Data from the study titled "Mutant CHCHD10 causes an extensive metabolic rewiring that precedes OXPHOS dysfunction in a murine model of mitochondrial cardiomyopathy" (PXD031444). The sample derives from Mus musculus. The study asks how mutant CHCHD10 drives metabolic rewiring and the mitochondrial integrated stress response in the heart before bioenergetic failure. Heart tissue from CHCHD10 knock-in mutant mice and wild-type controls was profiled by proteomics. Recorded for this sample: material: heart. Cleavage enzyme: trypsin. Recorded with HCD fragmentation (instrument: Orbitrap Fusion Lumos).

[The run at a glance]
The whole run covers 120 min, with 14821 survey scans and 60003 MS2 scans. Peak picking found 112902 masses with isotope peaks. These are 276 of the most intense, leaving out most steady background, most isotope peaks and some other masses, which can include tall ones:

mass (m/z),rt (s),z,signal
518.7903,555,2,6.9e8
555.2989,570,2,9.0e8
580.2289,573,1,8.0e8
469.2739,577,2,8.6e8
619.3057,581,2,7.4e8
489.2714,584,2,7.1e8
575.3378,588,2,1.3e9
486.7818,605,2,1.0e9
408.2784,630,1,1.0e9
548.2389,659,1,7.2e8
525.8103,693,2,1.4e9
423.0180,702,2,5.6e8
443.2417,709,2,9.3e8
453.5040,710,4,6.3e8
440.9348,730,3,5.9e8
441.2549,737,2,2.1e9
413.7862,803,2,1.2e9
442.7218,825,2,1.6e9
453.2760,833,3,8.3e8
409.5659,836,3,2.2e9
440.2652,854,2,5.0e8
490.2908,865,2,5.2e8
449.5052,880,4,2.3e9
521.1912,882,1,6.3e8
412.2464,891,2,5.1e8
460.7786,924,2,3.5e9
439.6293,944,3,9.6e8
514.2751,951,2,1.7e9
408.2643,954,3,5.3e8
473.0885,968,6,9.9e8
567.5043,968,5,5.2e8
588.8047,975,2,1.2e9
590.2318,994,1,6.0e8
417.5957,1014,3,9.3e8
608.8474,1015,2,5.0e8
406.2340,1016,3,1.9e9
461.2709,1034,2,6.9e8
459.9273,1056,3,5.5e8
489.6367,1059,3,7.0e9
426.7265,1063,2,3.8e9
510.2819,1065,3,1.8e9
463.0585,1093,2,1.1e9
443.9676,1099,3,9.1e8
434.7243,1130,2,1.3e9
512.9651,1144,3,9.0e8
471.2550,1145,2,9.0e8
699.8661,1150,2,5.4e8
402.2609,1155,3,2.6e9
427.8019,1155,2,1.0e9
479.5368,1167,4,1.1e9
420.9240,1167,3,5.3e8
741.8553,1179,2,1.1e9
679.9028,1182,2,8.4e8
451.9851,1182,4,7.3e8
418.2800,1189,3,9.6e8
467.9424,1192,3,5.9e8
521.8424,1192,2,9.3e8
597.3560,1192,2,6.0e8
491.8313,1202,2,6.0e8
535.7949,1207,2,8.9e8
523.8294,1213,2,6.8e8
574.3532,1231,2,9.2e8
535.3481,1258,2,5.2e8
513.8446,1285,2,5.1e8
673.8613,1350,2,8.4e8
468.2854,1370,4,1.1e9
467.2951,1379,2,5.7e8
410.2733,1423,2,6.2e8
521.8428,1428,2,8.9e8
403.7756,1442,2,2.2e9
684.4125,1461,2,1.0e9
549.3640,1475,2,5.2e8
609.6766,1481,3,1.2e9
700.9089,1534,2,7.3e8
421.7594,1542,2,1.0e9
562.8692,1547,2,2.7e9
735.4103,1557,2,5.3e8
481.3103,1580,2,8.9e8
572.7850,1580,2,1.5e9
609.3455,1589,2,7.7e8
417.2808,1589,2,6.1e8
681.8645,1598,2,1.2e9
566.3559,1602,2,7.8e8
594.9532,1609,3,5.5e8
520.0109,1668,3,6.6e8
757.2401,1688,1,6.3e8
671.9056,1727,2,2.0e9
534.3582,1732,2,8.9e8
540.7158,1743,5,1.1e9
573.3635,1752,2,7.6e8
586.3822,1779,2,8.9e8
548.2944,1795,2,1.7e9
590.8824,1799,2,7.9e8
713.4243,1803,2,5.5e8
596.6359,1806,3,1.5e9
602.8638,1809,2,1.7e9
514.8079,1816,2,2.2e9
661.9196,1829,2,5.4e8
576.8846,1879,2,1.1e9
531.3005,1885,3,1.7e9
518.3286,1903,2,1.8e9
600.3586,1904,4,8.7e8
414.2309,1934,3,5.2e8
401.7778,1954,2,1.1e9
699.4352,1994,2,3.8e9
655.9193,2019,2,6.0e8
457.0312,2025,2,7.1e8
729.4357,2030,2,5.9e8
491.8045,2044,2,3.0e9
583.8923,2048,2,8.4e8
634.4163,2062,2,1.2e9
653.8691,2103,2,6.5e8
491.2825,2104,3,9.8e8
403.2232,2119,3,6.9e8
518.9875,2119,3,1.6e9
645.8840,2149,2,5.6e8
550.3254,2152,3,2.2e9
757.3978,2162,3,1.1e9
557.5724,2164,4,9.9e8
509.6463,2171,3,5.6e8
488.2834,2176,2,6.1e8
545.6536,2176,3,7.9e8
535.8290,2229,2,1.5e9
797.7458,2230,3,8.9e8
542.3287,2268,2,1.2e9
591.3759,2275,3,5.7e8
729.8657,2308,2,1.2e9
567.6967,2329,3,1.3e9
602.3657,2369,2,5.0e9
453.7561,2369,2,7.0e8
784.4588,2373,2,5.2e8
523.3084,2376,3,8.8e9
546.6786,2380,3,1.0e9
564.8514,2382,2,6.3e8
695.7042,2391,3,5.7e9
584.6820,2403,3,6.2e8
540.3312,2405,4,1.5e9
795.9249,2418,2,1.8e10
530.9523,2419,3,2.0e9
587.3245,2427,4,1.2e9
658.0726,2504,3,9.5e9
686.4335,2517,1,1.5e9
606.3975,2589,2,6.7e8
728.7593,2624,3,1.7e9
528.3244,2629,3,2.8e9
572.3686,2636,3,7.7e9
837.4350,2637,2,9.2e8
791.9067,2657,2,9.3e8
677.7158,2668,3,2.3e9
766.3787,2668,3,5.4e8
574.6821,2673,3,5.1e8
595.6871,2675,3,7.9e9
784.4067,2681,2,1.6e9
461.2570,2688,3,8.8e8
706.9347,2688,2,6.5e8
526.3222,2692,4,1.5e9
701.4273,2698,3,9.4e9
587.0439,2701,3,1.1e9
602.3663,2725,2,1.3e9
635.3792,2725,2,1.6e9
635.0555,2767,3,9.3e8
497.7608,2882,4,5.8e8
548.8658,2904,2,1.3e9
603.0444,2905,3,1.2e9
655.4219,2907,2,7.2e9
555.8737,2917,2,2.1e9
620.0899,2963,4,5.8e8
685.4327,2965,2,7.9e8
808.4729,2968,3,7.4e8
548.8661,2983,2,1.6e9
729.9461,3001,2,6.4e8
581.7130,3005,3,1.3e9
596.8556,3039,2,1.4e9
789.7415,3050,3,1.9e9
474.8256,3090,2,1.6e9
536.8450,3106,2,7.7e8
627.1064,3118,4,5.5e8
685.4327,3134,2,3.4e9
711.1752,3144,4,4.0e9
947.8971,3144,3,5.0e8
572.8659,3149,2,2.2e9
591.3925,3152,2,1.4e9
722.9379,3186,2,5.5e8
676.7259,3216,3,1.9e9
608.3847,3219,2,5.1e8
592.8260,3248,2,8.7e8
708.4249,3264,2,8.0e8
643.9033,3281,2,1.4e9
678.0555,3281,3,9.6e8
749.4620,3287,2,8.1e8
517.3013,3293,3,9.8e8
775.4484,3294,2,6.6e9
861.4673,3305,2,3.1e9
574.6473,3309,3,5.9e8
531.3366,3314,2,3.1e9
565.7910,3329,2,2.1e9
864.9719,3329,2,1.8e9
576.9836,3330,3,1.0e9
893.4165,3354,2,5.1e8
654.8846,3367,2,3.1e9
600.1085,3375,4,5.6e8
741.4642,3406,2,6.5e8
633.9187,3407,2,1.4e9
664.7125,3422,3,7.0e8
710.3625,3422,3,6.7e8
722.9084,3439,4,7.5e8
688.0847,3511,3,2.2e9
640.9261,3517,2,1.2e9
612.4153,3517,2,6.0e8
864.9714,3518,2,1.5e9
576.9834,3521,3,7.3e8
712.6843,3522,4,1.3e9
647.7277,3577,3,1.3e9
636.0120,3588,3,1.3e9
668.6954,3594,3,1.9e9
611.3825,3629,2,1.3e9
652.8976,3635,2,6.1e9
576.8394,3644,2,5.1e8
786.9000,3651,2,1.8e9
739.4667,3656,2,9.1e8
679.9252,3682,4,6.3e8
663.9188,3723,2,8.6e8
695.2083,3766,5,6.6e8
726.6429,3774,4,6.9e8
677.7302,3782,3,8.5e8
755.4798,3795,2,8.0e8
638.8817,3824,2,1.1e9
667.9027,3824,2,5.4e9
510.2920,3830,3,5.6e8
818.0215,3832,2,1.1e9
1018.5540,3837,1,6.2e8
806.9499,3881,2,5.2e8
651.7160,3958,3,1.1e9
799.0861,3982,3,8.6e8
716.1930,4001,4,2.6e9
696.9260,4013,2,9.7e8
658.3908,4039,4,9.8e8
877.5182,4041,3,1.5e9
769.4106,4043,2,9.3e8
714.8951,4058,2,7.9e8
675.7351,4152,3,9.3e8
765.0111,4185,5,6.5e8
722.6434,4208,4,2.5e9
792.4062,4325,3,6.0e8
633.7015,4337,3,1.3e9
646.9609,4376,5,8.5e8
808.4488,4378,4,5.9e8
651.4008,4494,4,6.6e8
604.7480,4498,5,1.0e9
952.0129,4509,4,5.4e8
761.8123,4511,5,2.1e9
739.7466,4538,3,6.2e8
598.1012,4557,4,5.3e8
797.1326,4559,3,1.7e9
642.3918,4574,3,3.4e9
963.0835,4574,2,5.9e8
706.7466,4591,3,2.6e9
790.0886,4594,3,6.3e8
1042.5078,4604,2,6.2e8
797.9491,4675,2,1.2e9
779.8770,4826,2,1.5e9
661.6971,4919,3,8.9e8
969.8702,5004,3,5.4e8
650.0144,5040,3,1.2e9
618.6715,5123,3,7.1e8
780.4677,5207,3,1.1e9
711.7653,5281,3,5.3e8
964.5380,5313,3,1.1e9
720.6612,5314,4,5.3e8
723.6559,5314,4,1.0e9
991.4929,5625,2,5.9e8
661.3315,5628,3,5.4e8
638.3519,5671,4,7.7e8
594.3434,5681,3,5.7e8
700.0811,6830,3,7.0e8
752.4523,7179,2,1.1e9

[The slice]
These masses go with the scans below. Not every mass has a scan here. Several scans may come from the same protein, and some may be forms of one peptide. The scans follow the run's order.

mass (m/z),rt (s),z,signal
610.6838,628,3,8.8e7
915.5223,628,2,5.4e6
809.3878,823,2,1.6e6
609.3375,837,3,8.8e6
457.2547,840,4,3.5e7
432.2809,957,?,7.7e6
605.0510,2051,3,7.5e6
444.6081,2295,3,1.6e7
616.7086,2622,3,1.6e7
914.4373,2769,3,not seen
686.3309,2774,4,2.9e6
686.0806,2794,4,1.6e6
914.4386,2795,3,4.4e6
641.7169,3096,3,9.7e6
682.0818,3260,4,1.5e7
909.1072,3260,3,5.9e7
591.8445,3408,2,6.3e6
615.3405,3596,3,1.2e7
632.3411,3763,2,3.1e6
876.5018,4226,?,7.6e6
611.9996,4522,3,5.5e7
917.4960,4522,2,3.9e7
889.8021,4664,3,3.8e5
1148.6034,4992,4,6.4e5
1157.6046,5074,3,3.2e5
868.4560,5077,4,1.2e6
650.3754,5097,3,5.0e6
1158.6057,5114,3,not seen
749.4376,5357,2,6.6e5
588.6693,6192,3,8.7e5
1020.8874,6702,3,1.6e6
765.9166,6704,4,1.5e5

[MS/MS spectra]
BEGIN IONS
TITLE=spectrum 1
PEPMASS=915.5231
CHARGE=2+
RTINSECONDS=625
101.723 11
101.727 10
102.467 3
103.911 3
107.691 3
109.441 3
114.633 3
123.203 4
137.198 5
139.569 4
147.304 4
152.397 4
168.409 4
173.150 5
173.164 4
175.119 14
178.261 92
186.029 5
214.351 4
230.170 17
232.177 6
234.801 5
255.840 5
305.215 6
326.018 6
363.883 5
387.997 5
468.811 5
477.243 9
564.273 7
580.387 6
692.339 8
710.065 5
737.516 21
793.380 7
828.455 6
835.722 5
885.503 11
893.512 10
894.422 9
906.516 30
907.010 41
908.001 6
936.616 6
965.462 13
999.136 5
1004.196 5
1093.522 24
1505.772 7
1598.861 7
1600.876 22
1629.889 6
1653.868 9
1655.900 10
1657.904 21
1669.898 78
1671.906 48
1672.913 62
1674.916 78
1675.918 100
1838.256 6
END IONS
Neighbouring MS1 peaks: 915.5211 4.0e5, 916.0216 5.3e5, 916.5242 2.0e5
Putative IDs: {"[TMTpro]-K[TMTpro]QATTQSSSQR": "99%"}
From: Myomesin 2 (Myom2, Q14BI5)
Ions assigned: y1 = 175.119; y4 = 477.243; y5 = 564.273; y6 = 692.339; y7 = 793.380; y8 = 894.422; y9 = 965.462; y10 = 1093.522; b1 = 737.516; b3 = 936.616; b10 = 1655.900; b10^2 = 828.455; precursor-18^2 = 906.516; precursor-17^2 = 907.010; intact tag = 305.215

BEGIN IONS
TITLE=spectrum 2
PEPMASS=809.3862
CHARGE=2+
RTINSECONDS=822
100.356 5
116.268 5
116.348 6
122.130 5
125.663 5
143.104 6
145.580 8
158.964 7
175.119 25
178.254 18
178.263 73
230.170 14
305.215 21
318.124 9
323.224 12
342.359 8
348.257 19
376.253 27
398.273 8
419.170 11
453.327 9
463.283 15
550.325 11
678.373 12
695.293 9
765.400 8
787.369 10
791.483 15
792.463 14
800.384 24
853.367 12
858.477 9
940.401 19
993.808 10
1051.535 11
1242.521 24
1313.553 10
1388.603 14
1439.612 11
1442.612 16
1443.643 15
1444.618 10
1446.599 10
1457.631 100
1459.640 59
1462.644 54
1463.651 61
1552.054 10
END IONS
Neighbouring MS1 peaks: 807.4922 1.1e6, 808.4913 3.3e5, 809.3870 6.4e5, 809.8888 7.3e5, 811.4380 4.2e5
Putative IDs: {"[TMTpro]-ASSQSSAGAMTC[Carbamidomethyl]R": "99%"}
From: Myomesin 2 (Myom2, Q14BI5)
Ions assigned: y1 = 175.119; y6 = 695.293; y8 = 853.367; y9 = 940.401; y12 = 1242.521; b1 = 376.253; b2 = 463.283; b3 = 550.325; b4 = 678.373; b5 = 765.400; b9 = 1051.535; b12 = 1443.643; y2-17 = 318.124; y3-17 = 419.170; a1 = 348.257; precursor-18^2 = 800.384; intact tag = 305.215

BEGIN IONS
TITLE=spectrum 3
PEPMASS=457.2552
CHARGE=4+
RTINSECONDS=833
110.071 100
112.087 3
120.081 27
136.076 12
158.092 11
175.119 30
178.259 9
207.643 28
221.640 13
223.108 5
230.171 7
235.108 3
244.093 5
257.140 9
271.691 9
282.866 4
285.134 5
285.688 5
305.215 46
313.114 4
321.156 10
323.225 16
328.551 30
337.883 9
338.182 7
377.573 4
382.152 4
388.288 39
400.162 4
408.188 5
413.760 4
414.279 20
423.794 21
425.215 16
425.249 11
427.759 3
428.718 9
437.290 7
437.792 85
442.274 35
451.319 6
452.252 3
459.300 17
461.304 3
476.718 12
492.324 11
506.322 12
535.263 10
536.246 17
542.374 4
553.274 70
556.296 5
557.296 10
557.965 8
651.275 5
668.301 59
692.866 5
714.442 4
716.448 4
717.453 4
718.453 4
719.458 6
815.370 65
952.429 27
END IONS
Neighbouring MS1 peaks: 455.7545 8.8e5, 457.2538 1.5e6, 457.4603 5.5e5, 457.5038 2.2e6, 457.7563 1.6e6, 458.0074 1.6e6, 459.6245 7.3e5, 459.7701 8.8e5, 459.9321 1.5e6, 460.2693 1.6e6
Putative IDs: {"[TMTpro]-HK[TMTpro]HFDQSYR": "99%"}
From: Myomesin 2 (Myom2, Q14BI5)
Ions assigned: y1 = 175.119; y2 = 338.182; y3 = 425.215; y4 = 553.274; y5 = 668.301; y6 = 815.370; y6^2 = 408.188; y7 = 952.429; y7^2 = 476.718; y8^2 = 692.866; b1 = 442.274; b1^2 = 221.640; b2^2 = 437.792; b3^2 = 506.322; b3^3 = 337.883; b5^3 = 425.249; y1-17 = 158.092; y2-17 = 321.156; y4-18 = 535.263; y4-17 = 536.246; y5-17 = 651.275; a1 = 414.279; internal-DQ = 244.093; internal-HF-28 = 257.140; internal-HF = 285.134; internal-HFD = 400.162; Imm-H = 110.071; Imm-R-17 = 112.087; Imm-F = 120.081; Imm-Y = 136.076; intact tag = 305.215

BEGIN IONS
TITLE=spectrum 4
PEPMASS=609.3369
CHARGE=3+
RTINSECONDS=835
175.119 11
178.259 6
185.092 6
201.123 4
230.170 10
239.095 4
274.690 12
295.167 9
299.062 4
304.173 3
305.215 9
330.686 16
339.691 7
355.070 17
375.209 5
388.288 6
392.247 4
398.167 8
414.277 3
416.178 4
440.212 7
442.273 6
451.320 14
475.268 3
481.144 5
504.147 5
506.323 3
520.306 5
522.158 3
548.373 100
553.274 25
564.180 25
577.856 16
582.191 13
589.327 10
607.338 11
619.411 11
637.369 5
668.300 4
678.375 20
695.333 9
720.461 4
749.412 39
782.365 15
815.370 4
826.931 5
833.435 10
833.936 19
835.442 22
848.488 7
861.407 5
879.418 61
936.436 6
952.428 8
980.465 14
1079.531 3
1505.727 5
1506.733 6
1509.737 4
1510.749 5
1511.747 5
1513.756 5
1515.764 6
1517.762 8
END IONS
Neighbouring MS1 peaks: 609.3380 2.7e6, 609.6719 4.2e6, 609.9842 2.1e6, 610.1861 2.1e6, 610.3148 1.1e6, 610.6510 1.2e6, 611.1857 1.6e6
Same neutral mass as scan 3, in a different charge state and at about the same time. The peaks in common include that scan's b1, b3^2, y1, y4, y5, y6 and y7.
Putative IDs: {"[TMTpro]-HK[TMTpro]HFDQSYR": "90%"}
From: Myomesin 2 (Myom2, Q14BI5)
Ions assigned: y1 = 175.119; y4 = 553.274; y5 = 668.300; y6 = 815.370; y7 = 952.428; b1 = 442.273; b3^2 = 506.323; b5^2 = 637.369; a1 = 414.277; intact tag = 305.215
Likely co-fragmented peptide: [TMTpro]-SQSAAVTPSSSTSSAR [z=3] - b2 = 520.306; b3 = 607.338; b4 = 678.375; y7 = 695.333; b5 = 749.412; y8 = 782.365; y9 = 879.418; y10 = 980.465; y11 = 1079.531

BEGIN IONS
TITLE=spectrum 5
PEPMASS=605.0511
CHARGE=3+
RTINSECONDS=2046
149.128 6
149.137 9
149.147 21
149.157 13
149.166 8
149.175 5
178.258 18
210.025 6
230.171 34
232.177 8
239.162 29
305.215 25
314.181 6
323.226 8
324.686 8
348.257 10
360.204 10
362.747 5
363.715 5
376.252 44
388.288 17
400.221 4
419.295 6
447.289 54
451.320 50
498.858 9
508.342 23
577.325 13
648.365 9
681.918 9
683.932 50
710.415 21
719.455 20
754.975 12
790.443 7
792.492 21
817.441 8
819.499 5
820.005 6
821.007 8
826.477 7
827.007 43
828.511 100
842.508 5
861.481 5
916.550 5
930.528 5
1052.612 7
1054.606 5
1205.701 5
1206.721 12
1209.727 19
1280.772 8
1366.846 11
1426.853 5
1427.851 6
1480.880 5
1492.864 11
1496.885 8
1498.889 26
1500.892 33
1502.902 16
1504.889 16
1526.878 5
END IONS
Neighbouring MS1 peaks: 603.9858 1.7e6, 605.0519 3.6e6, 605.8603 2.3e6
Putative IDs: {"[TMTpro]-AAPGSELK[TMTpro]K[TMTpro]": "98%"}
From: Potassium channel tetramerisation domain containing 12b (Kctd12b, Q8C7J6)
Ions assigned: y1 = 451.320; y3^2 = 498.858; y7 = 1366.846; y7^2 = 683.932; y8^2 = 719.455; b1 = 376.252; b2 = 447.289; b6 = 817.441; b7 = 930.528; b8^2 = 681.918; a1 = 348.257; a2 = 419.295; internal-PGSELK[TMTpro] = 916.550; intact tag = 305.215

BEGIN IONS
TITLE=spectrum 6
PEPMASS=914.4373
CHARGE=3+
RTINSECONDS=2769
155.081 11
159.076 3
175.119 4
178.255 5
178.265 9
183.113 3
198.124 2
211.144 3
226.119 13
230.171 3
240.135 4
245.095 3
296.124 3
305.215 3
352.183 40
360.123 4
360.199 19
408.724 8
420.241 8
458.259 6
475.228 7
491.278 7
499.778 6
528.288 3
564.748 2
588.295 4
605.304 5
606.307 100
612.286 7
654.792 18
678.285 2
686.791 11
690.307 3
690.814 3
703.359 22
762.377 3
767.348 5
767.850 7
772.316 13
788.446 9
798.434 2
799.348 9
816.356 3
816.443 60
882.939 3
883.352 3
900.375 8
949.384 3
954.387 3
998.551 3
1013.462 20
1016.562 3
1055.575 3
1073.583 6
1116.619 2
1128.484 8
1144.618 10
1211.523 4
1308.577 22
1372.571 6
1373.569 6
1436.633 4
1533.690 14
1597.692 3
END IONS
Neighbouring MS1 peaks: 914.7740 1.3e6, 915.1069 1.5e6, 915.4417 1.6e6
Putative IDs: {"[TMTpro]-DADPLVTGAPGAPM[Oxidation]DLQC[Carbamidomethyl]HDANR": "99%"}
From: Myomesin 2 (Myom2, Q14BI5)
Ions assigned: y1 = 175.119; y3 = 360.199; y4 = 475.228; y5 = 612.286; y6 = 772.316; y7 = 900.375; y8 = 1013.462; y9 = 1128.484; y9^2 = 564.748; y11 = 1372.571; y11^2 = 686.791; y14 = 1597.692; y14^2 = 799.348; b1 = 420.241; b2 = 491.278; b3 = 606.307; b4 = 703.359; b5 = 816.443; b7 = 1016.562; b8 = 1073.583; b9 = 1144.618; y7-17 = 883.352; y10-64 = 1211.523; y11-64 = 1308.577; y11-64^2 = 654.792; y11-17^2 = 678.285; y13-64 = 1436.633; y14-64 = 1533.690; y14-64^2 = 767.348; b3-18 = 588.295; b5-18 = 798.434; b7-18 = 998.551; b8-18 = 1055.575; a5 = 788.446; a9 = 1116.619; internal-PG = 155.081; internal-TG = 159.076; internal-PL = 211.144; internal-GAP = 226.119; internal-PM[Oxidation] = 245.095; internal-PM[Oxidation]D = 360.123; intact tag = 305.215; y14-64^2 isotope = 767.850; y11 isotope = 1373.569

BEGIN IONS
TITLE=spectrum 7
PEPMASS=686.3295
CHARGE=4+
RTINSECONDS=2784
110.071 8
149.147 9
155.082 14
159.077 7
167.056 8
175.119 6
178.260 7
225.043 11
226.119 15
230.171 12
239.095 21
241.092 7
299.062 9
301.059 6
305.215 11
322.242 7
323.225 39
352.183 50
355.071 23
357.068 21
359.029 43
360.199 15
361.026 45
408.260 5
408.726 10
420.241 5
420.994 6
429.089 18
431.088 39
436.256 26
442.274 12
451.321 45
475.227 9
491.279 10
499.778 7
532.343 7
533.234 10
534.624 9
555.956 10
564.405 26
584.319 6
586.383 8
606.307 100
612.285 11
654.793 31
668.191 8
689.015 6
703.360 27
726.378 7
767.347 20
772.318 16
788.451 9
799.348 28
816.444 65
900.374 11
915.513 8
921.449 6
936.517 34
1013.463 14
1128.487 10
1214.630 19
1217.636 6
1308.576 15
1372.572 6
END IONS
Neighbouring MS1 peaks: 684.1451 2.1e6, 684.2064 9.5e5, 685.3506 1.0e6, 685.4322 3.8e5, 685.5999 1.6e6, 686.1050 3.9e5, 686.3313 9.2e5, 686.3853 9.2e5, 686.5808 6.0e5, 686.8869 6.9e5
Putative IDs: {"[TMTpro]-DADPLVTGAPGAPM[Oxidation]DLQC[Carbamidomethyl]HDANR selected as M+1": "80%", "[TMTpro]-DADPLVTGAP[Oxidation]GAPMDLQC[Carbamidomethyl]HDANR selected as M+1": "10%", "[TMTpro]-DADPLVTGAPGAP[Oxidation]MDLQC[Carbamidomethyl]HDANR selected as M+1": "5%"}
Too few site-determining ions to place the modification firmly.
From: Myomesin 2 (Myom2, Q14BI5)
Ions assigned for the first candidate: y1 = 175.119; y3 = 360.199; y4 = 475.227; y5 = 612.285; y6 = 772.318; y7 = 900.374; y8 = 1013.463; y9 = 1128.487; y11 = 1372.572; y14^2 = 799.348; y14^3 = 533.234; b1 = 420.241; b2 = 491.279; b3 = 606.307; b4 = 703.360; b5 = 816.444; b6 = 915.513; y11-64 = 1308.576; y14-64^2 = 767.347; a5 = 788.451; internal-GAP = 226.119; Imm-H = 110.071; intact tag = 305.215

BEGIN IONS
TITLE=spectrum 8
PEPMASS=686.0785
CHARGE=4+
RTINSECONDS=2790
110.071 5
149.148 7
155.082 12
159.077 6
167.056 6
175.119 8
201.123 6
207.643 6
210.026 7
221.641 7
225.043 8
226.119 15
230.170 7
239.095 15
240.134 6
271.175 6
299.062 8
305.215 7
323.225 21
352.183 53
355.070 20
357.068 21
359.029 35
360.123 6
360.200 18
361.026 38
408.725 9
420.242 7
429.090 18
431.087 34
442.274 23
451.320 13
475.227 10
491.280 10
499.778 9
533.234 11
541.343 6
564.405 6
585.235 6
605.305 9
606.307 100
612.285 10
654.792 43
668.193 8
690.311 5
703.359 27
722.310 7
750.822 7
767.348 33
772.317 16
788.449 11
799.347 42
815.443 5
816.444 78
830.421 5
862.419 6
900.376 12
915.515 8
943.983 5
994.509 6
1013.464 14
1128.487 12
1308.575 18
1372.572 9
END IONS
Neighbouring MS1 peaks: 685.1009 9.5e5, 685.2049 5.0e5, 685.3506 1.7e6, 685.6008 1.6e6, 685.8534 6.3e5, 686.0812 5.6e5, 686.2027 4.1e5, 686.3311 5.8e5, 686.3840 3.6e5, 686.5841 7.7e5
The same neutral mass as scan 6, at another charge and at about the same time. The peaks in common include that scan's y4, y5, y6, y7, y8, y9, y11 and y14^2.
Putative IDs: {"[TMTpro]-DADPLVTGAPGAPM[Oxidation]DLQC[Carbamidomethyl]HDANR": "99%"}
From: Myomesin 2 (Myom2, Q14BI5)
Ions assigned: y1 = 175.119; y3 = 360.200; y4 = 475.227; y5 = 612.285; y6 = 772.317; y7 = 900.376; y8 = 1013.464; y9 = 1128.487; y11 = 1372.572; y12^2 = 722.310; y13^2 = 750.822; y14^2 = 799.347; y14^3 = 533.234; b1 = 420.242; b2 = 491.280; b3 = 606.307; b4 = 703.359; b5 = 816.444; b6 = 915.515; y11-64 = 1308.575; y12-64^2 = 690.311; y14-64^2 = 767.348; a5 = 788.449; internal-PG = 155.082; internal-TG = 159.077; internal-VT = 201.123; internal-GAP = 226.119; internal-PM[Oxidation]D = 360.123; internal-PGAPM[Oxidation]D = 585.235; Imm-H = 110.071; intact tag = 305.215

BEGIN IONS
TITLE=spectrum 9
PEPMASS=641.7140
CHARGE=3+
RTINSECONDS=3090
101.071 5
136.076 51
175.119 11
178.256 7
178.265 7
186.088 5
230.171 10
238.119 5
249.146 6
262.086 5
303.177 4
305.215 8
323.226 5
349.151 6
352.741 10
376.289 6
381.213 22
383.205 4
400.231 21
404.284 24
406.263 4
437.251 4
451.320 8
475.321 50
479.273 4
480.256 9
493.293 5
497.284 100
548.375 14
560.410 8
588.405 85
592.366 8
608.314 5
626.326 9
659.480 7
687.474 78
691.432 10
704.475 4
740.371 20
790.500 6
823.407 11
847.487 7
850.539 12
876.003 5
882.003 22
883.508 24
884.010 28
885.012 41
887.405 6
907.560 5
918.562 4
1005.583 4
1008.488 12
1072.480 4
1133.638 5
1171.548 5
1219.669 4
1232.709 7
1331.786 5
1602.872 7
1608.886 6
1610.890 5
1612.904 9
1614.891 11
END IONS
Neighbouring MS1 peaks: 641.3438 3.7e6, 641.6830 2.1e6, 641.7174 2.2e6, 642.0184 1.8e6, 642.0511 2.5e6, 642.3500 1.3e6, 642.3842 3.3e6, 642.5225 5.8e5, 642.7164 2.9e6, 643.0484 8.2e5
Putative IDs: {"[TMTpro]-TSVVVQWDRPK[TMTpro]": "90%"}
From: Myomesin 2 (Myom2, Q14BI5)
Ions assigned: y1 = 451.320; y2 = 548.375; y3 = 704.475; y3^2 = 352.741; y5 = 1005.583; y6 = 1133.638; y7 = 1232.709; y8 = 1331.786; b1 = 406.263; b2 = 493.293; b3 = 592.366; b4 = 691.432; b5 = 790.500; b6 = 918.562; b8 = 1219.669; Imm-Q = 101.071; intact tag = 305.215
Likely co-fragmented peptide: [TMTpro]-VALVYGQM[Oxidation]NEPPGAR [z=3] - y1 = 175.119; y3 = 303.177; y4 = 400.231; b2 = 475.321; y5 = 497.284; b3 = 588.405; y6 = 626.326; b4 = 687.474; y7 = 740.371; b5 = 850.539; y8 = 887.405; b6 = 907.560; y10 = 1072.480

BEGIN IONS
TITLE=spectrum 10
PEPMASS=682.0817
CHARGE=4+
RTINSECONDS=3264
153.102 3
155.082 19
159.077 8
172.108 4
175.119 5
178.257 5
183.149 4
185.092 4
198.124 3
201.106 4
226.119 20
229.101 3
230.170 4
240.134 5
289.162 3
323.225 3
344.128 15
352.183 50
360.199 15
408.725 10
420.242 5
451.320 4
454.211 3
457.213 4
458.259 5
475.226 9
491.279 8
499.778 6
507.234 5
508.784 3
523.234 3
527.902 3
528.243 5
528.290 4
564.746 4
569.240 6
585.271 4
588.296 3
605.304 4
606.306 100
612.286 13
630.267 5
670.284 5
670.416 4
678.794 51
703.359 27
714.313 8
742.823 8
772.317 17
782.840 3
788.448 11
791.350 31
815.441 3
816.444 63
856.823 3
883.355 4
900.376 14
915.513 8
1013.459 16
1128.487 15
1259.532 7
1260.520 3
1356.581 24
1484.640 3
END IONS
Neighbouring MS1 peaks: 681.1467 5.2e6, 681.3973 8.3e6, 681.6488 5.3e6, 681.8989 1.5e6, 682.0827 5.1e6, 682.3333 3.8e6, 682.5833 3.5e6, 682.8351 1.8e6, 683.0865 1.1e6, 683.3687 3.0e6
Relative to scan 8, the neutral mass is about 15.99 Da lighter. The peaks in common include scan 8's y1, y3, y4, y5, y6, y7, y8 and y9. Moved by the same mass, divided by the ion's charge: scan 8's y11 to 1356.581, y12^2 to 714.313, y13^2 to 742.823, y14^2 to 791.350, y14^3 to 527.902.
Putative IDs: {"[TMTpro]-DADPLVTGAPGAPMDLQC[Carbamidomethyl]HDANR": "99%"}
From: Myomesin 2 (Myom2, Q14BI5)
Ions assigned: y1 = 175.119; y2 = 289.162; y3 = 360.199; y4 = 475.226; y5 = 612.286; y6 = 772.317; y7 = 900.376; y8 = 1013.459; y8^2 = 507.234; y9 = 1128.487; y9^2 = 564.746; y10 = 1259.532; y10^2 = 630.267; y11 = 1356.581; y11^2 = 678.794; y12^2 = 714.313; y13 = 1484.640; y13^2 = 742.823; y14^2 = 791.350; y14^3 = 527.902; b1 = 420.242; b2 = 491.279; b3 = 606.306; b4 = 703.359; b5 = 816.444; b6 = 915.513; y4-18 = 457.213; y7-17 = 883.355; y11-17^2 = 670.284; y14-17^2 = 782.840; b3-18 = 588.296; a5 = 788.448; internal-PG = 155.082; internal-TG = 159.077; internal-PM-28 = 201.106; internal-GAP = 226.119; internal-PM = 229.101; internal-PMD = 344.128; internal-PGAPM = 454.211; internal-PGAPMD = 569.240; internal-PMDLQ = 585.271

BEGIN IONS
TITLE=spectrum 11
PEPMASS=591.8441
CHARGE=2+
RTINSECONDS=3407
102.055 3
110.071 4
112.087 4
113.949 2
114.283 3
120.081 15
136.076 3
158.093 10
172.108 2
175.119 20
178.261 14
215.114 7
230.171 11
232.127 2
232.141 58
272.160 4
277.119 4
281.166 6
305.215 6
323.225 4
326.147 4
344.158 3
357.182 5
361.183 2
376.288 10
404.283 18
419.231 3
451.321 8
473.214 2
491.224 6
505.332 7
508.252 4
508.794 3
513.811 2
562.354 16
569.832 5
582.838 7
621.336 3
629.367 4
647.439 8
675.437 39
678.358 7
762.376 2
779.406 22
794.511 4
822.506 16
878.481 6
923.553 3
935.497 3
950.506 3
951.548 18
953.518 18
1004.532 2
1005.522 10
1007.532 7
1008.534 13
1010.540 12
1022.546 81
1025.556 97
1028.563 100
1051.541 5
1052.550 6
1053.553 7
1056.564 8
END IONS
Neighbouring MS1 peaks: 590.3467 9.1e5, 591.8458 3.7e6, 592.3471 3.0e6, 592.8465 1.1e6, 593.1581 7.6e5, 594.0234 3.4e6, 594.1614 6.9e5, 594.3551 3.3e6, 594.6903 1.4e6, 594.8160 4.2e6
Putative IDs: {"[TMTpro]-VTGLFEGR": "99%"}
From: Myomesin 2 (Myom2, Q14BI5)
Ions assigned: y1 = 175.119; y2 = 232.141; y3 = 361.183; y4 = 508.252; y5 = 621.336; y6 = 678.358; y7 = 779.406; b1 = 404.283; b2 = 505.332; b3 = 562.354; b4 = 675.437; b5 = 822.506; b6 = 951.548; y1-17 = 158.093; y2-17 = 215.114; y3-17 = 344.158; y4-17 = 491.224; y7-17 = 762.376; a1 = 376.288; a4 = 647.439; a5 = 794.511; a6 = 923.553; precursor-18^2 = 582.838; internal-TGL = 272.160; internal-TGLF = 419.231; Imm-E = 102.055; Imm-R-17 = 112.087; Imm-F = 120.081; intact tag = 305.215

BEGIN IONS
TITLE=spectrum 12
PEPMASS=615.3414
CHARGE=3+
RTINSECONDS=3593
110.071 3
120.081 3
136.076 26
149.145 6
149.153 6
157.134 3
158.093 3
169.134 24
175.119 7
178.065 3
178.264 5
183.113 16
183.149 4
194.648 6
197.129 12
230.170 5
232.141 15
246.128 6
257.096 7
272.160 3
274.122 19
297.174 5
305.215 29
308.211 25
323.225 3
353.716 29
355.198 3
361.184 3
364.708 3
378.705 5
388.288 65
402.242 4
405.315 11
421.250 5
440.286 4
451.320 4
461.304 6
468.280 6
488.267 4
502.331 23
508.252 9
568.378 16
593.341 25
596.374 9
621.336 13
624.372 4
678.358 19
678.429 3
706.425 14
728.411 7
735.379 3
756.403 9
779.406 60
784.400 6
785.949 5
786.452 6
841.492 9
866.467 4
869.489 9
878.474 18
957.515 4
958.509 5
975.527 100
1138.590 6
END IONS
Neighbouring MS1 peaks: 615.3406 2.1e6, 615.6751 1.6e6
Compared with scan 11, this peptide measures about 661.33 Da heavier. Recurring here: scan 11's y1, y2, y3, y4, y5, y6 and y7.
Putative IDs: {"IC[Carbamidomethyl]K[TMTpro]YPVTGLFEGR": "99%"}
From: Myomesin 2 (Myom2, Q14BI5)
Ions assigned: y1 = 175.119; y2 = 232.141; y3 = 361.184; y4 = 508.252; y5 = 621.336; y6 = 678.358; y7 = 779.406; y8 = 878.474; y9 = 975.527; y9^2 = 488.267; y10 = 1138.590; y11^2 = 785.949; b2 = 274.122; b3 = 706.425; b3^2 = 353.716; b4 = 869.489; y1-17 = 158.093; y9-18 = 957.515; a2 = 246.128; a3 = 678.429; a4 = 841.492; internal-PV-28 = 169.134; internal-PV = 197.129; internal-TGL = 272.160; internal-PVTG = 355.198; internal-PVTGL = 468.280; internal-K[TMTpro]Y-28 = 568.378; internal-C[Carbamidomethyl]K[TMTpro] = 593.341; internal-K[TMTpro]Y = 596.374; internal-C[Carbamidomethyl]K[TMTpro]Y = 756.403; Imm-F = 120.081; Imm-Y = 136.076; intact tag = 305.215; y11^2 isotope = 786.452

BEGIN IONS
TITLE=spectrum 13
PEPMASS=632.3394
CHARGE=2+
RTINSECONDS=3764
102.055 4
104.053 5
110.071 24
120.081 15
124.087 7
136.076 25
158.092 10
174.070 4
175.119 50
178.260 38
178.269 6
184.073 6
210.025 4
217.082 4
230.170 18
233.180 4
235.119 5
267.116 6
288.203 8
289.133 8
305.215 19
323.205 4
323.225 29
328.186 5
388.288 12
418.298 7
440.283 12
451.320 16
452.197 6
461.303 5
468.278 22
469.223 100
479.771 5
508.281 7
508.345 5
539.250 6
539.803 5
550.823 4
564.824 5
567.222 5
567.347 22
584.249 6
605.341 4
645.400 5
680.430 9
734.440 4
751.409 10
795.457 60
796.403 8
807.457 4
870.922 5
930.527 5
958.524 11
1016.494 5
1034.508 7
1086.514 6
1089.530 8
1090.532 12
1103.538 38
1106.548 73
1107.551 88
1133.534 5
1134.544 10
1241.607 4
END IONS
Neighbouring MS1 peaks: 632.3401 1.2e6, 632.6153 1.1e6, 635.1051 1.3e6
Putative IDs: {"[TMTpro]-YVLDYMR": "99%"}
From: Potassium channel tetramerisation domain containing 12b (Kctd12b, Q8C7J6)
Ions assigned: y1 = 175.119; y3 = 469.223; y4 = 584.249; y6 = 796.403; b1 = 468.278; b2 = 567.347; b3 = 680.430; b4 = 795.457; b5 = 958.524; y1-17 = 158.092; y2-17 = 289.133; y3-17 = 452.197; y4-17 = 567.222; a1 = 440.283; a5 = 930.527; internal-VLD = 328.186; Imm-M = 104.053; Imm-Y = 136.076; intact tag = 305.215

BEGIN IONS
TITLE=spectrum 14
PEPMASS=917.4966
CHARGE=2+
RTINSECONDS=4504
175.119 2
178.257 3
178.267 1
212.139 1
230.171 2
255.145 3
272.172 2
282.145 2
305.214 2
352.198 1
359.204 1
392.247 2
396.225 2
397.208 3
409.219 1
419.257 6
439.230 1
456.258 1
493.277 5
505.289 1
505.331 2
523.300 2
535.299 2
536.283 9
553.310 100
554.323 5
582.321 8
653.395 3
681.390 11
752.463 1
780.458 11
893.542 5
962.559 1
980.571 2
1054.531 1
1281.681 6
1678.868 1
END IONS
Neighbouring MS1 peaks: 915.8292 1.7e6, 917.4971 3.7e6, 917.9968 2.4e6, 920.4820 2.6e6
Putative IDs: {"[TMTpro]-NYVVLSWDPPSPR": "99%"}
From: Myomesin 2 (Myom2, Q14BI5)
Ions assigned: y1 = 175.119; y2 = 272.172; y3 = 359.204; y4 = 456.258; y5 = 553.310; y9 = 1054.531; b1 = 419.257; b2 = 582.321; b3 = 681.390; b4 = 780.458; b5 = 893.542; b6 = 980.571; b8 = 1281.681; y2-17 = 255.145; y4-17 = 439.230; y5-18 = 535.299; y5-17 = 536.283; b6-18 = 962.559; a2 = 554.323; a3 = 653.395; a4 = 752.463; internal-PPS = 282.145; intact tag = 305.214

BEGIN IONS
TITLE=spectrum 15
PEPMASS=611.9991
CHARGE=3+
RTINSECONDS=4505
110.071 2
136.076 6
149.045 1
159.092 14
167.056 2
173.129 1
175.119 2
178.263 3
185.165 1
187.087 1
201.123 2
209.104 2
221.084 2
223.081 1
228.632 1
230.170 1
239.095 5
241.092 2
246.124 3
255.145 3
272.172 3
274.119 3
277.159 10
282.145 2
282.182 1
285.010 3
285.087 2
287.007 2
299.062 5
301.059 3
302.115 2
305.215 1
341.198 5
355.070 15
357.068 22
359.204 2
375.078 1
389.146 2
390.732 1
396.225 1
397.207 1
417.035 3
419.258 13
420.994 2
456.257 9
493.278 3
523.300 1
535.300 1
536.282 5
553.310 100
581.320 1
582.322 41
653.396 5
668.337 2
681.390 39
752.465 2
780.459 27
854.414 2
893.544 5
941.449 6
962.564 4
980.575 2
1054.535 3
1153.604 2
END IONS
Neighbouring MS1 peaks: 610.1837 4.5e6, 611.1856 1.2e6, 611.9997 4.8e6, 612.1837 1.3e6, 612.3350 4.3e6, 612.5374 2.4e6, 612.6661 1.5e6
The same neutral mass as scan 14, in a different charge state and at about the same time. Recurring here: scan 14's b5, b6, y1, y2, y3, y4, y5 and y9.
Putative IDs: {"[TMTpro]-NYVVLSWDPPSPR": "99%"}
From: Myomesin 2 (Myom2, Q14BI5)
Ions assigned: y1 = 175.119; y2 = 272.172; y3 = 359.204; y4 = 456.257; y4^2 = 228.632; y5 = 553.310; y5^2 = 277.159; y6 = 668.337; y7 = 854.414; y8 = 941.449; y9 = 1054.535; y10 = 1153.604; b1 = 419.258; b2 = 582.322; b3 = 681.390; b4 = 780.459; b5 = 893.544; b6 = 980.575; y2-17 = 255.145; y5-18 = 535.300; y5-17 = 536.282; b6-18 = 962.564; a3 = 653.396; a4 = 752.465; internal-LS-28 = 173.129; internal-LS = 201.123; internal-SW-28 = 246.124; internal-SW = 274.119; internal-PPS = 282.145; internal-WD = 302.115; internal-SWD = 389.146; Imm-Y = 136.076; Imm-W = 159.092; intact tag = 305.215

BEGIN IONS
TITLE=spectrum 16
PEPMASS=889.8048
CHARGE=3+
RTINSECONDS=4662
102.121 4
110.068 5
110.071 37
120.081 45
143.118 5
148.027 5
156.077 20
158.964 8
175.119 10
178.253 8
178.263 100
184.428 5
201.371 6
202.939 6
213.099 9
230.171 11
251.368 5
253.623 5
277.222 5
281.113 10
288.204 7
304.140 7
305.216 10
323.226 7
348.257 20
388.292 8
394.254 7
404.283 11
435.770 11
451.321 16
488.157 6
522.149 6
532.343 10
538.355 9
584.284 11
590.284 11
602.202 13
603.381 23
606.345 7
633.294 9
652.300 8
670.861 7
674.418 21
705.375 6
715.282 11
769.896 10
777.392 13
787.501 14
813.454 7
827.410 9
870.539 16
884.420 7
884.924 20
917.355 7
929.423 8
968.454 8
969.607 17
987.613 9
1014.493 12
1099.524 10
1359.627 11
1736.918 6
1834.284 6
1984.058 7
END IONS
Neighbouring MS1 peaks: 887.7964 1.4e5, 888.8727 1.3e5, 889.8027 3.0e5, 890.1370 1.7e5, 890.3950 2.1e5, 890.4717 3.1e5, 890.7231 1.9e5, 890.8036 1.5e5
Putative IDs: {"[TMTpro]-VQAALTVPSHPYGITLLNC[Carbamidomethyl]DGH": "99%"}
From: Myomesin 2 (Myom2, Q14BI5)
Ions assigned: y1 = 156.077; y2 = 213.099; y4 = 488.157; y5 = 602.202; y6 = 715.282; y8 = 929.423; y10 = 1099.524; b1 = 404.283; b2 = 532.343; b3 = 603.381; b4 = 674.418; b5 = 787.501; b7 = 987.613; b13^2 = 813.454; b6-18 = 870.539; b7-18 = 969.607; Imm-H = 110.071; intact tag = 305.216

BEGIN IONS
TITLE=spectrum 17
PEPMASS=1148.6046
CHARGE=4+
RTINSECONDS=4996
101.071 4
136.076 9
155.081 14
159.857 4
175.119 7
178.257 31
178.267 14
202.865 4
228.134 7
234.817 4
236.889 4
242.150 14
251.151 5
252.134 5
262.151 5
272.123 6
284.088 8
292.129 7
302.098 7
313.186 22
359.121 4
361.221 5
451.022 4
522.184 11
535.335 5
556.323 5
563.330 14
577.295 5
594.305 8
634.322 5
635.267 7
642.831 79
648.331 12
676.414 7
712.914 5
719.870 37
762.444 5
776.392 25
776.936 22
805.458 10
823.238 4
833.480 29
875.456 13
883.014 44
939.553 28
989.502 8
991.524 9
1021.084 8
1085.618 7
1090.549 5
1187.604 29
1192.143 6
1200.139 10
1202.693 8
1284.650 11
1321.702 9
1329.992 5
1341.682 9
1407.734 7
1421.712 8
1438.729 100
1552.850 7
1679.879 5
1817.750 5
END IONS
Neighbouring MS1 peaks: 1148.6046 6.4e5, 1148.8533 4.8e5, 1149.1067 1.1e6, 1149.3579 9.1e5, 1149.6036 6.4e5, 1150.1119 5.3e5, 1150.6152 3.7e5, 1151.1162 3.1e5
Putative IDs: {"LQAIHLEGEK[TMTpro]EIVIYQDDLEGDVQIPGPPTNVQASEVSR": "99%"}
From: Myomesin 2 (Myom2, Q14BI5)
Ions assigned: y1 = 175.119; y2 = 262.151; y3 = 361.221; y5 = 577.295; y6 = 648.331; y7 = 776.392; y8 = 875.456; y9 = 989.502; y10 = 1090.549; y11 = 1187.604; y11^2 = 594.305; y12 = 1284.650; y12^2 = 642.831; y13 = 1341.682; y14 = 1438.729; y14^2 = 719.870; y16 = 1679.879; b2 = 242.150; b3 = 313.186; b5 = 563.330; b6 = 676.414; b7 = 805.458; b9 = 991.524; b11 = 1552.850; b11^2 = 776.936; b12^2 = 833.480; b13^2 = 883.014; b14^2 = 939.553; b15^2 = 1021.084; b18^2 = 1200.139; y12-17^2 = 634.322; y14-17 = 1421.712; a5 = 535.335; internal-PG = 155.081; internal-VQ = 228.134; internal-IH = 251.151; internal-PGP = 252.134; internal-GDV = 272.123; internal-EGD-18 = 284.088; internal-YQ = 292.129; internal-EGD = 302.098; internal-QDD = 359.121; internal-YQDD = 522.184; Imm-Q = 101.071; Imm-Y = 136.076

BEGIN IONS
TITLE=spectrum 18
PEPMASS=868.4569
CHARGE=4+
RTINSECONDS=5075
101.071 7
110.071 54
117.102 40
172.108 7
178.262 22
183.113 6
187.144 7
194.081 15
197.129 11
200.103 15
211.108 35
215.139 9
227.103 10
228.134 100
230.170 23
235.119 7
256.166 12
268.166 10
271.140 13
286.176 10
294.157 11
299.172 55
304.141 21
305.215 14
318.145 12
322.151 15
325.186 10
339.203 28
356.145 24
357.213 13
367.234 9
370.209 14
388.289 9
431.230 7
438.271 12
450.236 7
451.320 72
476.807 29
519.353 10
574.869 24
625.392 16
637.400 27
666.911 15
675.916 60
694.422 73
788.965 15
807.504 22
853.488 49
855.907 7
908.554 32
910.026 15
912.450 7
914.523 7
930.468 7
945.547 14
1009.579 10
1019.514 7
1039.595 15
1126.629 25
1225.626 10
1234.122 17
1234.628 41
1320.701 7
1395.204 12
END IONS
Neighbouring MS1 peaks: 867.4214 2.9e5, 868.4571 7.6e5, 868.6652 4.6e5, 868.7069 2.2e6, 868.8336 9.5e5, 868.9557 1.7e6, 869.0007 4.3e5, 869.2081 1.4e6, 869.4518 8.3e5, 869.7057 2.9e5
Putative IDs: {"VQAALTVPSHPYGITLLNC[Carbamidomethyl]DGHSMTLGWK[TMTpro]": "90%"}
From: Myomesin 2 (Myom2, Q14BI5)
Ions assigned: y1 = 451.320; y2 = 637.400; y3 = 694.422; y4 = 807.504; y5 = 908.554; y6 = 1039.595; y7 = 1126.629; y9 = 1320.701; y19^2 = 1234.122; b2 = 228.134; b3 = 299.172; b4 = 370.209; y3-17^2 = 339.203; b2-17 = 211.108; internal-QA-28 = 172.108; internal-LT-28 = 187.144; internal-VP = 197.129; internal-QA = 200.103; internal-LT = 215.139; internal-HP = 235.119; internal-AAL = 256.166; internal-ALT-18 = 268.166; internal-QAA = 271.140; internal-ALT = 286.176; internal-PSH-18 = 304.141; internal-PYG = 318.145; internal-PSH = 322.151; internal-AALT = 357.213; internal-PYGI = 431.230; Imm-Q = 101.071; Imm-H = 110.071; intact tag = 305.215; y19^2 isotope = 1234.628

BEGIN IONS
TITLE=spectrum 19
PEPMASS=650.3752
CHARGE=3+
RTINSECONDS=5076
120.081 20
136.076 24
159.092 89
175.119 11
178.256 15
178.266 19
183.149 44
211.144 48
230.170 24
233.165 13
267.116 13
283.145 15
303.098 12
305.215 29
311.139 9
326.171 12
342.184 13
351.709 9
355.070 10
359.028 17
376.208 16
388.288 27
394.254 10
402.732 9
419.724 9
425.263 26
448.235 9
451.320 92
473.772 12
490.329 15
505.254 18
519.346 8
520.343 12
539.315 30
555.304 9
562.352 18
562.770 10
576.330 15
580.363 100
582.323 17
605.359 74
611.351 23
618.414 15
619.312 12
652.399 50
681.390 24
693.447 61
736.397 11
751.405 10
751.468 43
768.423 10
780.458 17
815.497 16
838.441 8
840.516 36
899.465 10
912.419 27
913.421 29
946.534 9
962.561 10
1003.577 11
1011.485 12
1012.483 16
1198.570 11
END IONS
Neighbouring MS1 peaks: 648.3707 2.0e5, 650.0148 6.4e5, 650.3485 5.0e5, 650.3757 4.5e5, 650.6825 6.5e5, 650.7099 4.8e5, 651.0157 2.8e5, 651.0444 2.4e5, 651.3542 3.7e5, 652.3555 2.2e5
Putative IDs: {"GK[TMTpro]DPLMYFIEK[TMTpro]": "99%"}
From: Myomesin 2 (Myom2, Q14BI5)
Ions assigned: y1 = 451.320; y2 = 580.363; y3 = 693.447; y4 = 840.516; y5 = 1003.577; b2 = 490.329; b3 = 605.359; b4^2 = 351.709; b5 = 815.497; b6 = 946.534; b6^2 = 473.772; b7^2 = 555.304; y2-18 = 562.352; internal-DPL = 326.171; internal-PLM = 342.184; Imm-F = 120.081; Imm-Y = 136.076; intact tag = 305.215

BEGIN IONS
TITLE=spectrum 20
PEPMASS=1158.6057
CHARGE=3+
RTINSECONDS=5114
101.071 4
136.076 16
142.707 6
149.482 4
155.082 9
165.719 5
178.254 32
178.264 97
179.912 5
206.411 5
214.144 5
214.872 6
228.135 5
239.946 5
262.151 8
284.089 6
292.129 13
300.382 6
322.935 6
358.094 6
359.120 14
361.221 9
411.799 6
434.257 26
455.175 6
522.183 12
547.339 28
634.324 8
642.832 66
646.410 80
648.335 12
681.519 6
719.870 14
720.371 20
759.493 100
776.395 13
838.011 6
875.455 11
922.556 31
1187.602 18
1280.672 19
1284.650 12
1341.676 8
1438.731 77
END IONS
Putative IDs: {"[TMTpro]-EIVIYQDDLEGDVQIPGPPTNVQASEVSR selected as M+1": "98%"}
From: Myomesin 2 (Myom2, Q14BI5)
Ions assigned: y2 = 262.151; y3 = 361.221; y6 = 648.335; y7 = 776.395; y8 = 875.455; y11 = 1187.602; y12 = 1284.650; y12^2 = 642.832; y13 = 1341.676; y14 = 1438.731; y14^2 = 719.870; b1 = 434.257; b2 = 547.339; b3 = 646.410; b4 = 759.493; b5 = 922.556; b8 = 1280.672; y12-17^2 = 634.324; internal-PG = 155.082; internal-VQ = 228.135; internal-YQ = 292.129; internal-QDD = 359.120; internal-YQDD = 522.183; Imm-Q = 101.071; Imm-Y = 136.076; y14^2 isotope = 720.371

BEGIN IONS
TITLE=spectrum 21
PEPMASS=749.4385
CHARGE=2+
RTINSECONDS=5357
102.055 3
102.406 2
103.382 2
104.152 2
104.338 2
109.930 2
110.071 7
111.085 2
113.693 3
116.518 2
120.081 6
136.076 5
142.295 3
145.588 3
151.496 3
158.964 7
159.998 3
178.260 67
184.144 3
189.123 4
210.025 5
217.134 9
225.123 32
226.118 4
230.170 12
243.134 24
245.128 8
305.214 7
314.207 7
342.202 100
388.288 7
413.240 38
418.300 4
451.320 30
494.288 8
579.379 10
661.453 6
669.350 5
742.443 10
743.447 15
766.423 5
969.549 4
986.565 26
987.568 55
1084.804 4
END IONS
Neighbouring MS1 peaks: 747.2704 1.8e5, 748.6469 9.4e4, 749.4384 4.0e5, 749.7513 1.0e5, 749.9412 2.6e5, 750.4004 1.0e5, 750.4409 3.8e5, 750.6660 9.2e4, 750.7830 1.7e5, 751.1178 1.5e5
Putative IDs: {"[Acetyl]-SLVAVPFYQK[TMTpro]": "99%"}
From: Myomesin 2 (Myom2, Q14BI5)
Ions assigned: y1 = 451.320; y2 = 579.379; y3 = 742.443; y5 = 986.565; b2 = 243.134; b3 = 342.202; b4 = 413.240; b2-18 = 225.123; a1 = 102.055; a3 = 314.207; internal-PF-28 = 217.134; internal-PF = 245.128; Imm-F = 120.081; Imm-Y = 136.076; intact tag = 305.214

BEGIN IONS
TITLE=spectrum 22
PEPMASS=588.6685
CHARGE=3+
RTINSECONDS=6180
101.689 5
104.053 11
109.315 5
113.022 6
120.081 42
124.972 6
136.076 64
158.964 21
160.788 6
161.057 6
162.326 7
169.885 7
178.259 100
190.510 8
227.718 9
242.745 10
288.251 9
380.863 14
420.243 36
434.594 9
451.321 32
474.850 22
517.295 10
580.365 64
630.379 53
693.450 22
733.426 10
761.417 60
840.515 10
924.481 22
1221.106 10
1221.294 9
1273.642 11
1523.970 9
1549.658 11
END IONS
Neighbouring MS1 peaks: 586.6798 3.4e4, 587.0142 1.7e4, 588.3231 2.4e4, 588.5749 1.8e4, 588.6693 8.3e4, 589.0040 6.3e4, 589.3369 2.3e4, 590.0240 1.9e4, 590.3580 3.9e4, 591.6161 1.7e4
Against scan 19, this peptide measures about 185.12 Da lighter. Shared peaks include that scan's y1, y2, y3 and y4. Moved by the same mass: that scan's b3 to 420.243 (b1 here), b5 to 630.379 (b3 here), b6 to 761.417 (b4 here).
Putative IDs: {"[TMTpro]-DPLMYFIEK[TMTpro]": "99%"}
From: Myomesin 2 (Myom2, Q14BI5)
Ions assigned: y1 = 451.321; y2 = 580.365; y3 = 693.450; y4 = 840.515; b1 = 420.243; b2 = 517.295; b3 = 630.379; b4 = 761.417; b5 = 924.481; a4 = 733.426; Imm-M = 104.053; Imm-F = 120.081; Imm-Y = 136.076

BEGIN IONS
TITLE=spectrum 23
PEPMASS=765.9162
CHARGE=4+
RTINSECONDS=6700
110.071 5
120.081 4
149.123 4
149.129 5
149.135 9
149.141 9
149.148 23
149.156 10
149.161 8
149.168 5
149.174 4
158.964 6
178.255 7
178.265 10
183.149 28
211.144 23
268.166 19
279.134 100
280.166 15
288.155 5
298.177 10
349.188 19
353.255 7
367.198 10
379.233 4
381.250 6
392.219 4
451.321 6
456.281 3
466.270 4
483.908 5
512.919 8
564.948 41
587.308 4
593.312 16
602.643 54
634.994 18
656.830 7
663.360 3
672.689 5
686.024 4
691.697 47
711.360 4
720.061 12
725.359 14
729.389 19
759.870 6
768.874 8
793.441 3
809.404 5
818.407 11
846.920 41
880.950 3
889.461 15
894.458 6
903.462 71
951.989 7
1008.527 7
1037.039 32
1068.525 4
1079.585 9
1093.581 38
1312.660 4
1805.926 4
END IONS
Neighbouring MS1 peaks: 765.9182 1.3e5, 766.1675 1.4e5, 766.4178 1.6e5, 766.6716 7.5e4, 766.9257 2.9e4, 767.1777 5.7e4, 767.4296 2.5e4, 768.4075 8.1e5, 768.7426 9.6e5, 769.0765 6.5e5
Putative IDs: {"[TMTpro]-YRGEEEPFHSVGLPIGLPLSSVIPY": "99%"}
From: Myomesin 2 (Myom2, Q14BI5)
Ions assigned: y2 = 279.134; y3 = 392.219; b6 = 1068.525; b8 = 1312.660; b8^2 = 656.830; b9^2 = 725.359; b9^3 = 483.908; b10^2 = 768.874; b10^3 = 512.919; b11^2 = 818.407; b12^2 = 846.920; b12^3 = 564.948; b13 = 1805.926; b13^2 = 903.462; b13^3 = 602.643; b14^2 = 951.989; b14^3 = 634.994; b15^2 = 1008.527; b15^3 = 672.689; b16^2 = 1037.039; b16^3 = 691.697; b17^2 = 1093.581; b17^3 = 729.389; b10-18^2 = 759.870; b11-18^2 = 809.404; b13-18^2 = 894.458; internal-LP-28 = 183.149; internal-LP = 211.144; internal-GLP = 268.166; internal-PLS-18 = 280.166; internal-LSS = 288.155; internal-PLS = 298.177; internal-GLPI = 381.250; Imm-H = 110.071; Imm-F = 120.081

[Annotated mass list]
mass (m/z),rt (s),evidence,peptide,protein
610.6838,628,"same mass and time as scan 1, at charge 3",[TMTpro]-K[TMTpro]QATTQSSSQR,Myom2
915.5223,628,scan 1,[TMTpro]-K[TMTpro]QATTQSSSQR,Myom2
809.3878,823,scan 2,[TMTpro]-ASSQSSAGAMTC[Carbamidomethyl]R,Myom2
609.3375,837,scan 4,[TMTpro]-HK[TMTpro]HFDQSYR,Myom2
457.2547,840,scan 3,[TMTpro]-HK[TMTpro]HFDQSYR,Myom2
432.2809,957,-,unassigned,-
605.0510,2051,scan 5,[TMTpro]-AAPGSELK[TMTpro]K[TMTpro],Kctd12b
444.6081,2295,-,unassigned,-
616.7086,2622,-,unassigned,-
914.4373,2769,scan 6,[TMTpro]-DADPLVTGAPGAPM[Oxidation]DLQC[Carbamidomethyl]HDANR,Myom2
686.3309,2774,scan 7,[TMTpro]-DADPLVTGAPGAPM[Oxidation]DLQC[Carbamidomethyl]HDANR selected as M+1 (site uncertain),Myom2
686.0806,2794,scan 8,[TMTpro]-DADPLVTGAPGAPM[Oxidation]DLQC[Carbamidomethyl]HDANR,Myom2
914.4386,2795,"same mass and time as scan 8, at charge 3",[TMTpro]-DADPLVTGAPGAPM[Oxidation]DLQC[Carbamidomethyl]HDANR,Myom2
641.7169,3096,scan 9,[TMTpro]-TSVVVQWDRPK[TMTpro],Myom2
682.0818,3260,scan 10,[TMTpro]-DADPLVTGAPGAPMDLQC[Carbamidomethyl]HDANR,Myom2
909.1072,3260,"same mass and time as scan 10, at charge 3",[TMTpro]-DADPLVTGAPGAPMDLQC[Carbamidomethyl]HDANR,Myom2
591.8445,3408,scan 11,[TMTpro]-VTGLFEGR,Myom2
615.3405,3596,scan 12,IC[Carbamidomethyl]K[TMTpro]YPVTGLFEGR,Myom2
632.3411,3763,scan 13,[TMTpro]-YVLDYMR,Kctd12b
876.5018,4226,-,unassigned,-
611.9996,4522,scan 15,[TMTpro]-NYVVLSWDPPSPR,Myom2
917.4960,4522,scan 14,[TMTpro]-NYVVLSWDPPSPR,Myom2
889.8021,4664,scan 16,[TMTpro]-VQAALTVPSHPYGITLLNC[Carbamidomethyl]DGH,Myom2
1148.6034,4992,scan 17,LQAIHLEGEK[TMTpro]EIVIYQDDLEGDVQIPGPPTNVQASEVSR,Myom2
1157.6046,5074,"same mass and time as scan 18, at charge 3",VQAALTVPSHPYGITLLNC[Carbamidomethyl]DGHSMTLGWK[TMTpro],Myom2
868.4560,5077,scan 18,VQAALTVPSHPYGITLLNC[Carbamidomethyl]DGHSMTLGWK[TMTpro],Myom2
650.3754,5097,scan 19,GK[TMTpro]DPLMYFIEK[TMTpro],Myom2
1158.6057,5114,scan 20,[TMTpro]-EIVIYQDDLEGDVQIPGPPTNVQASEVSR selected as M+1,Myom2
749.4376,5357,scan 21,[Acetyl]-SLVAVPFYQK[TMTpro],Myom2
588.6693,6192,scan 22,[TMTpro]-DPLMYFIEK[TMTpro],Myom2
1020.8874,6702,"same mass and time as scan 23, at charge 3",[TMTpro]-YRGEEEPFHSVGLPIGLPLSSVIPY,Myom2
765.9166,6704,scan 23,[TMTpro]-YRGEEEPFHSVGLPIGLPLSSVIPY,Myom2

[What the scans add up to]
- Scans 1, 2, 3, 4, 6, 7, 8, 9, 10, 11, 12, 14, 15, 16, 17, 18, 19, 20, 21, 22 and 23: 16 peptides of Myomesin 2 (Myom2, Q14BI5). These scans cover residues 2-11, 13-21, 36-46, 57-69, 249-273, 374-396, 439-451, 486-548, 626-636 and 704-732 of its 1463 residues.
- Scans 5 and 13: 2 peptides of Potassium channel tetramerisation domain containing 12b (Kctd12b, Q8C7J6). These scans cover residues 78-84 and 167-175 of its 292 residues.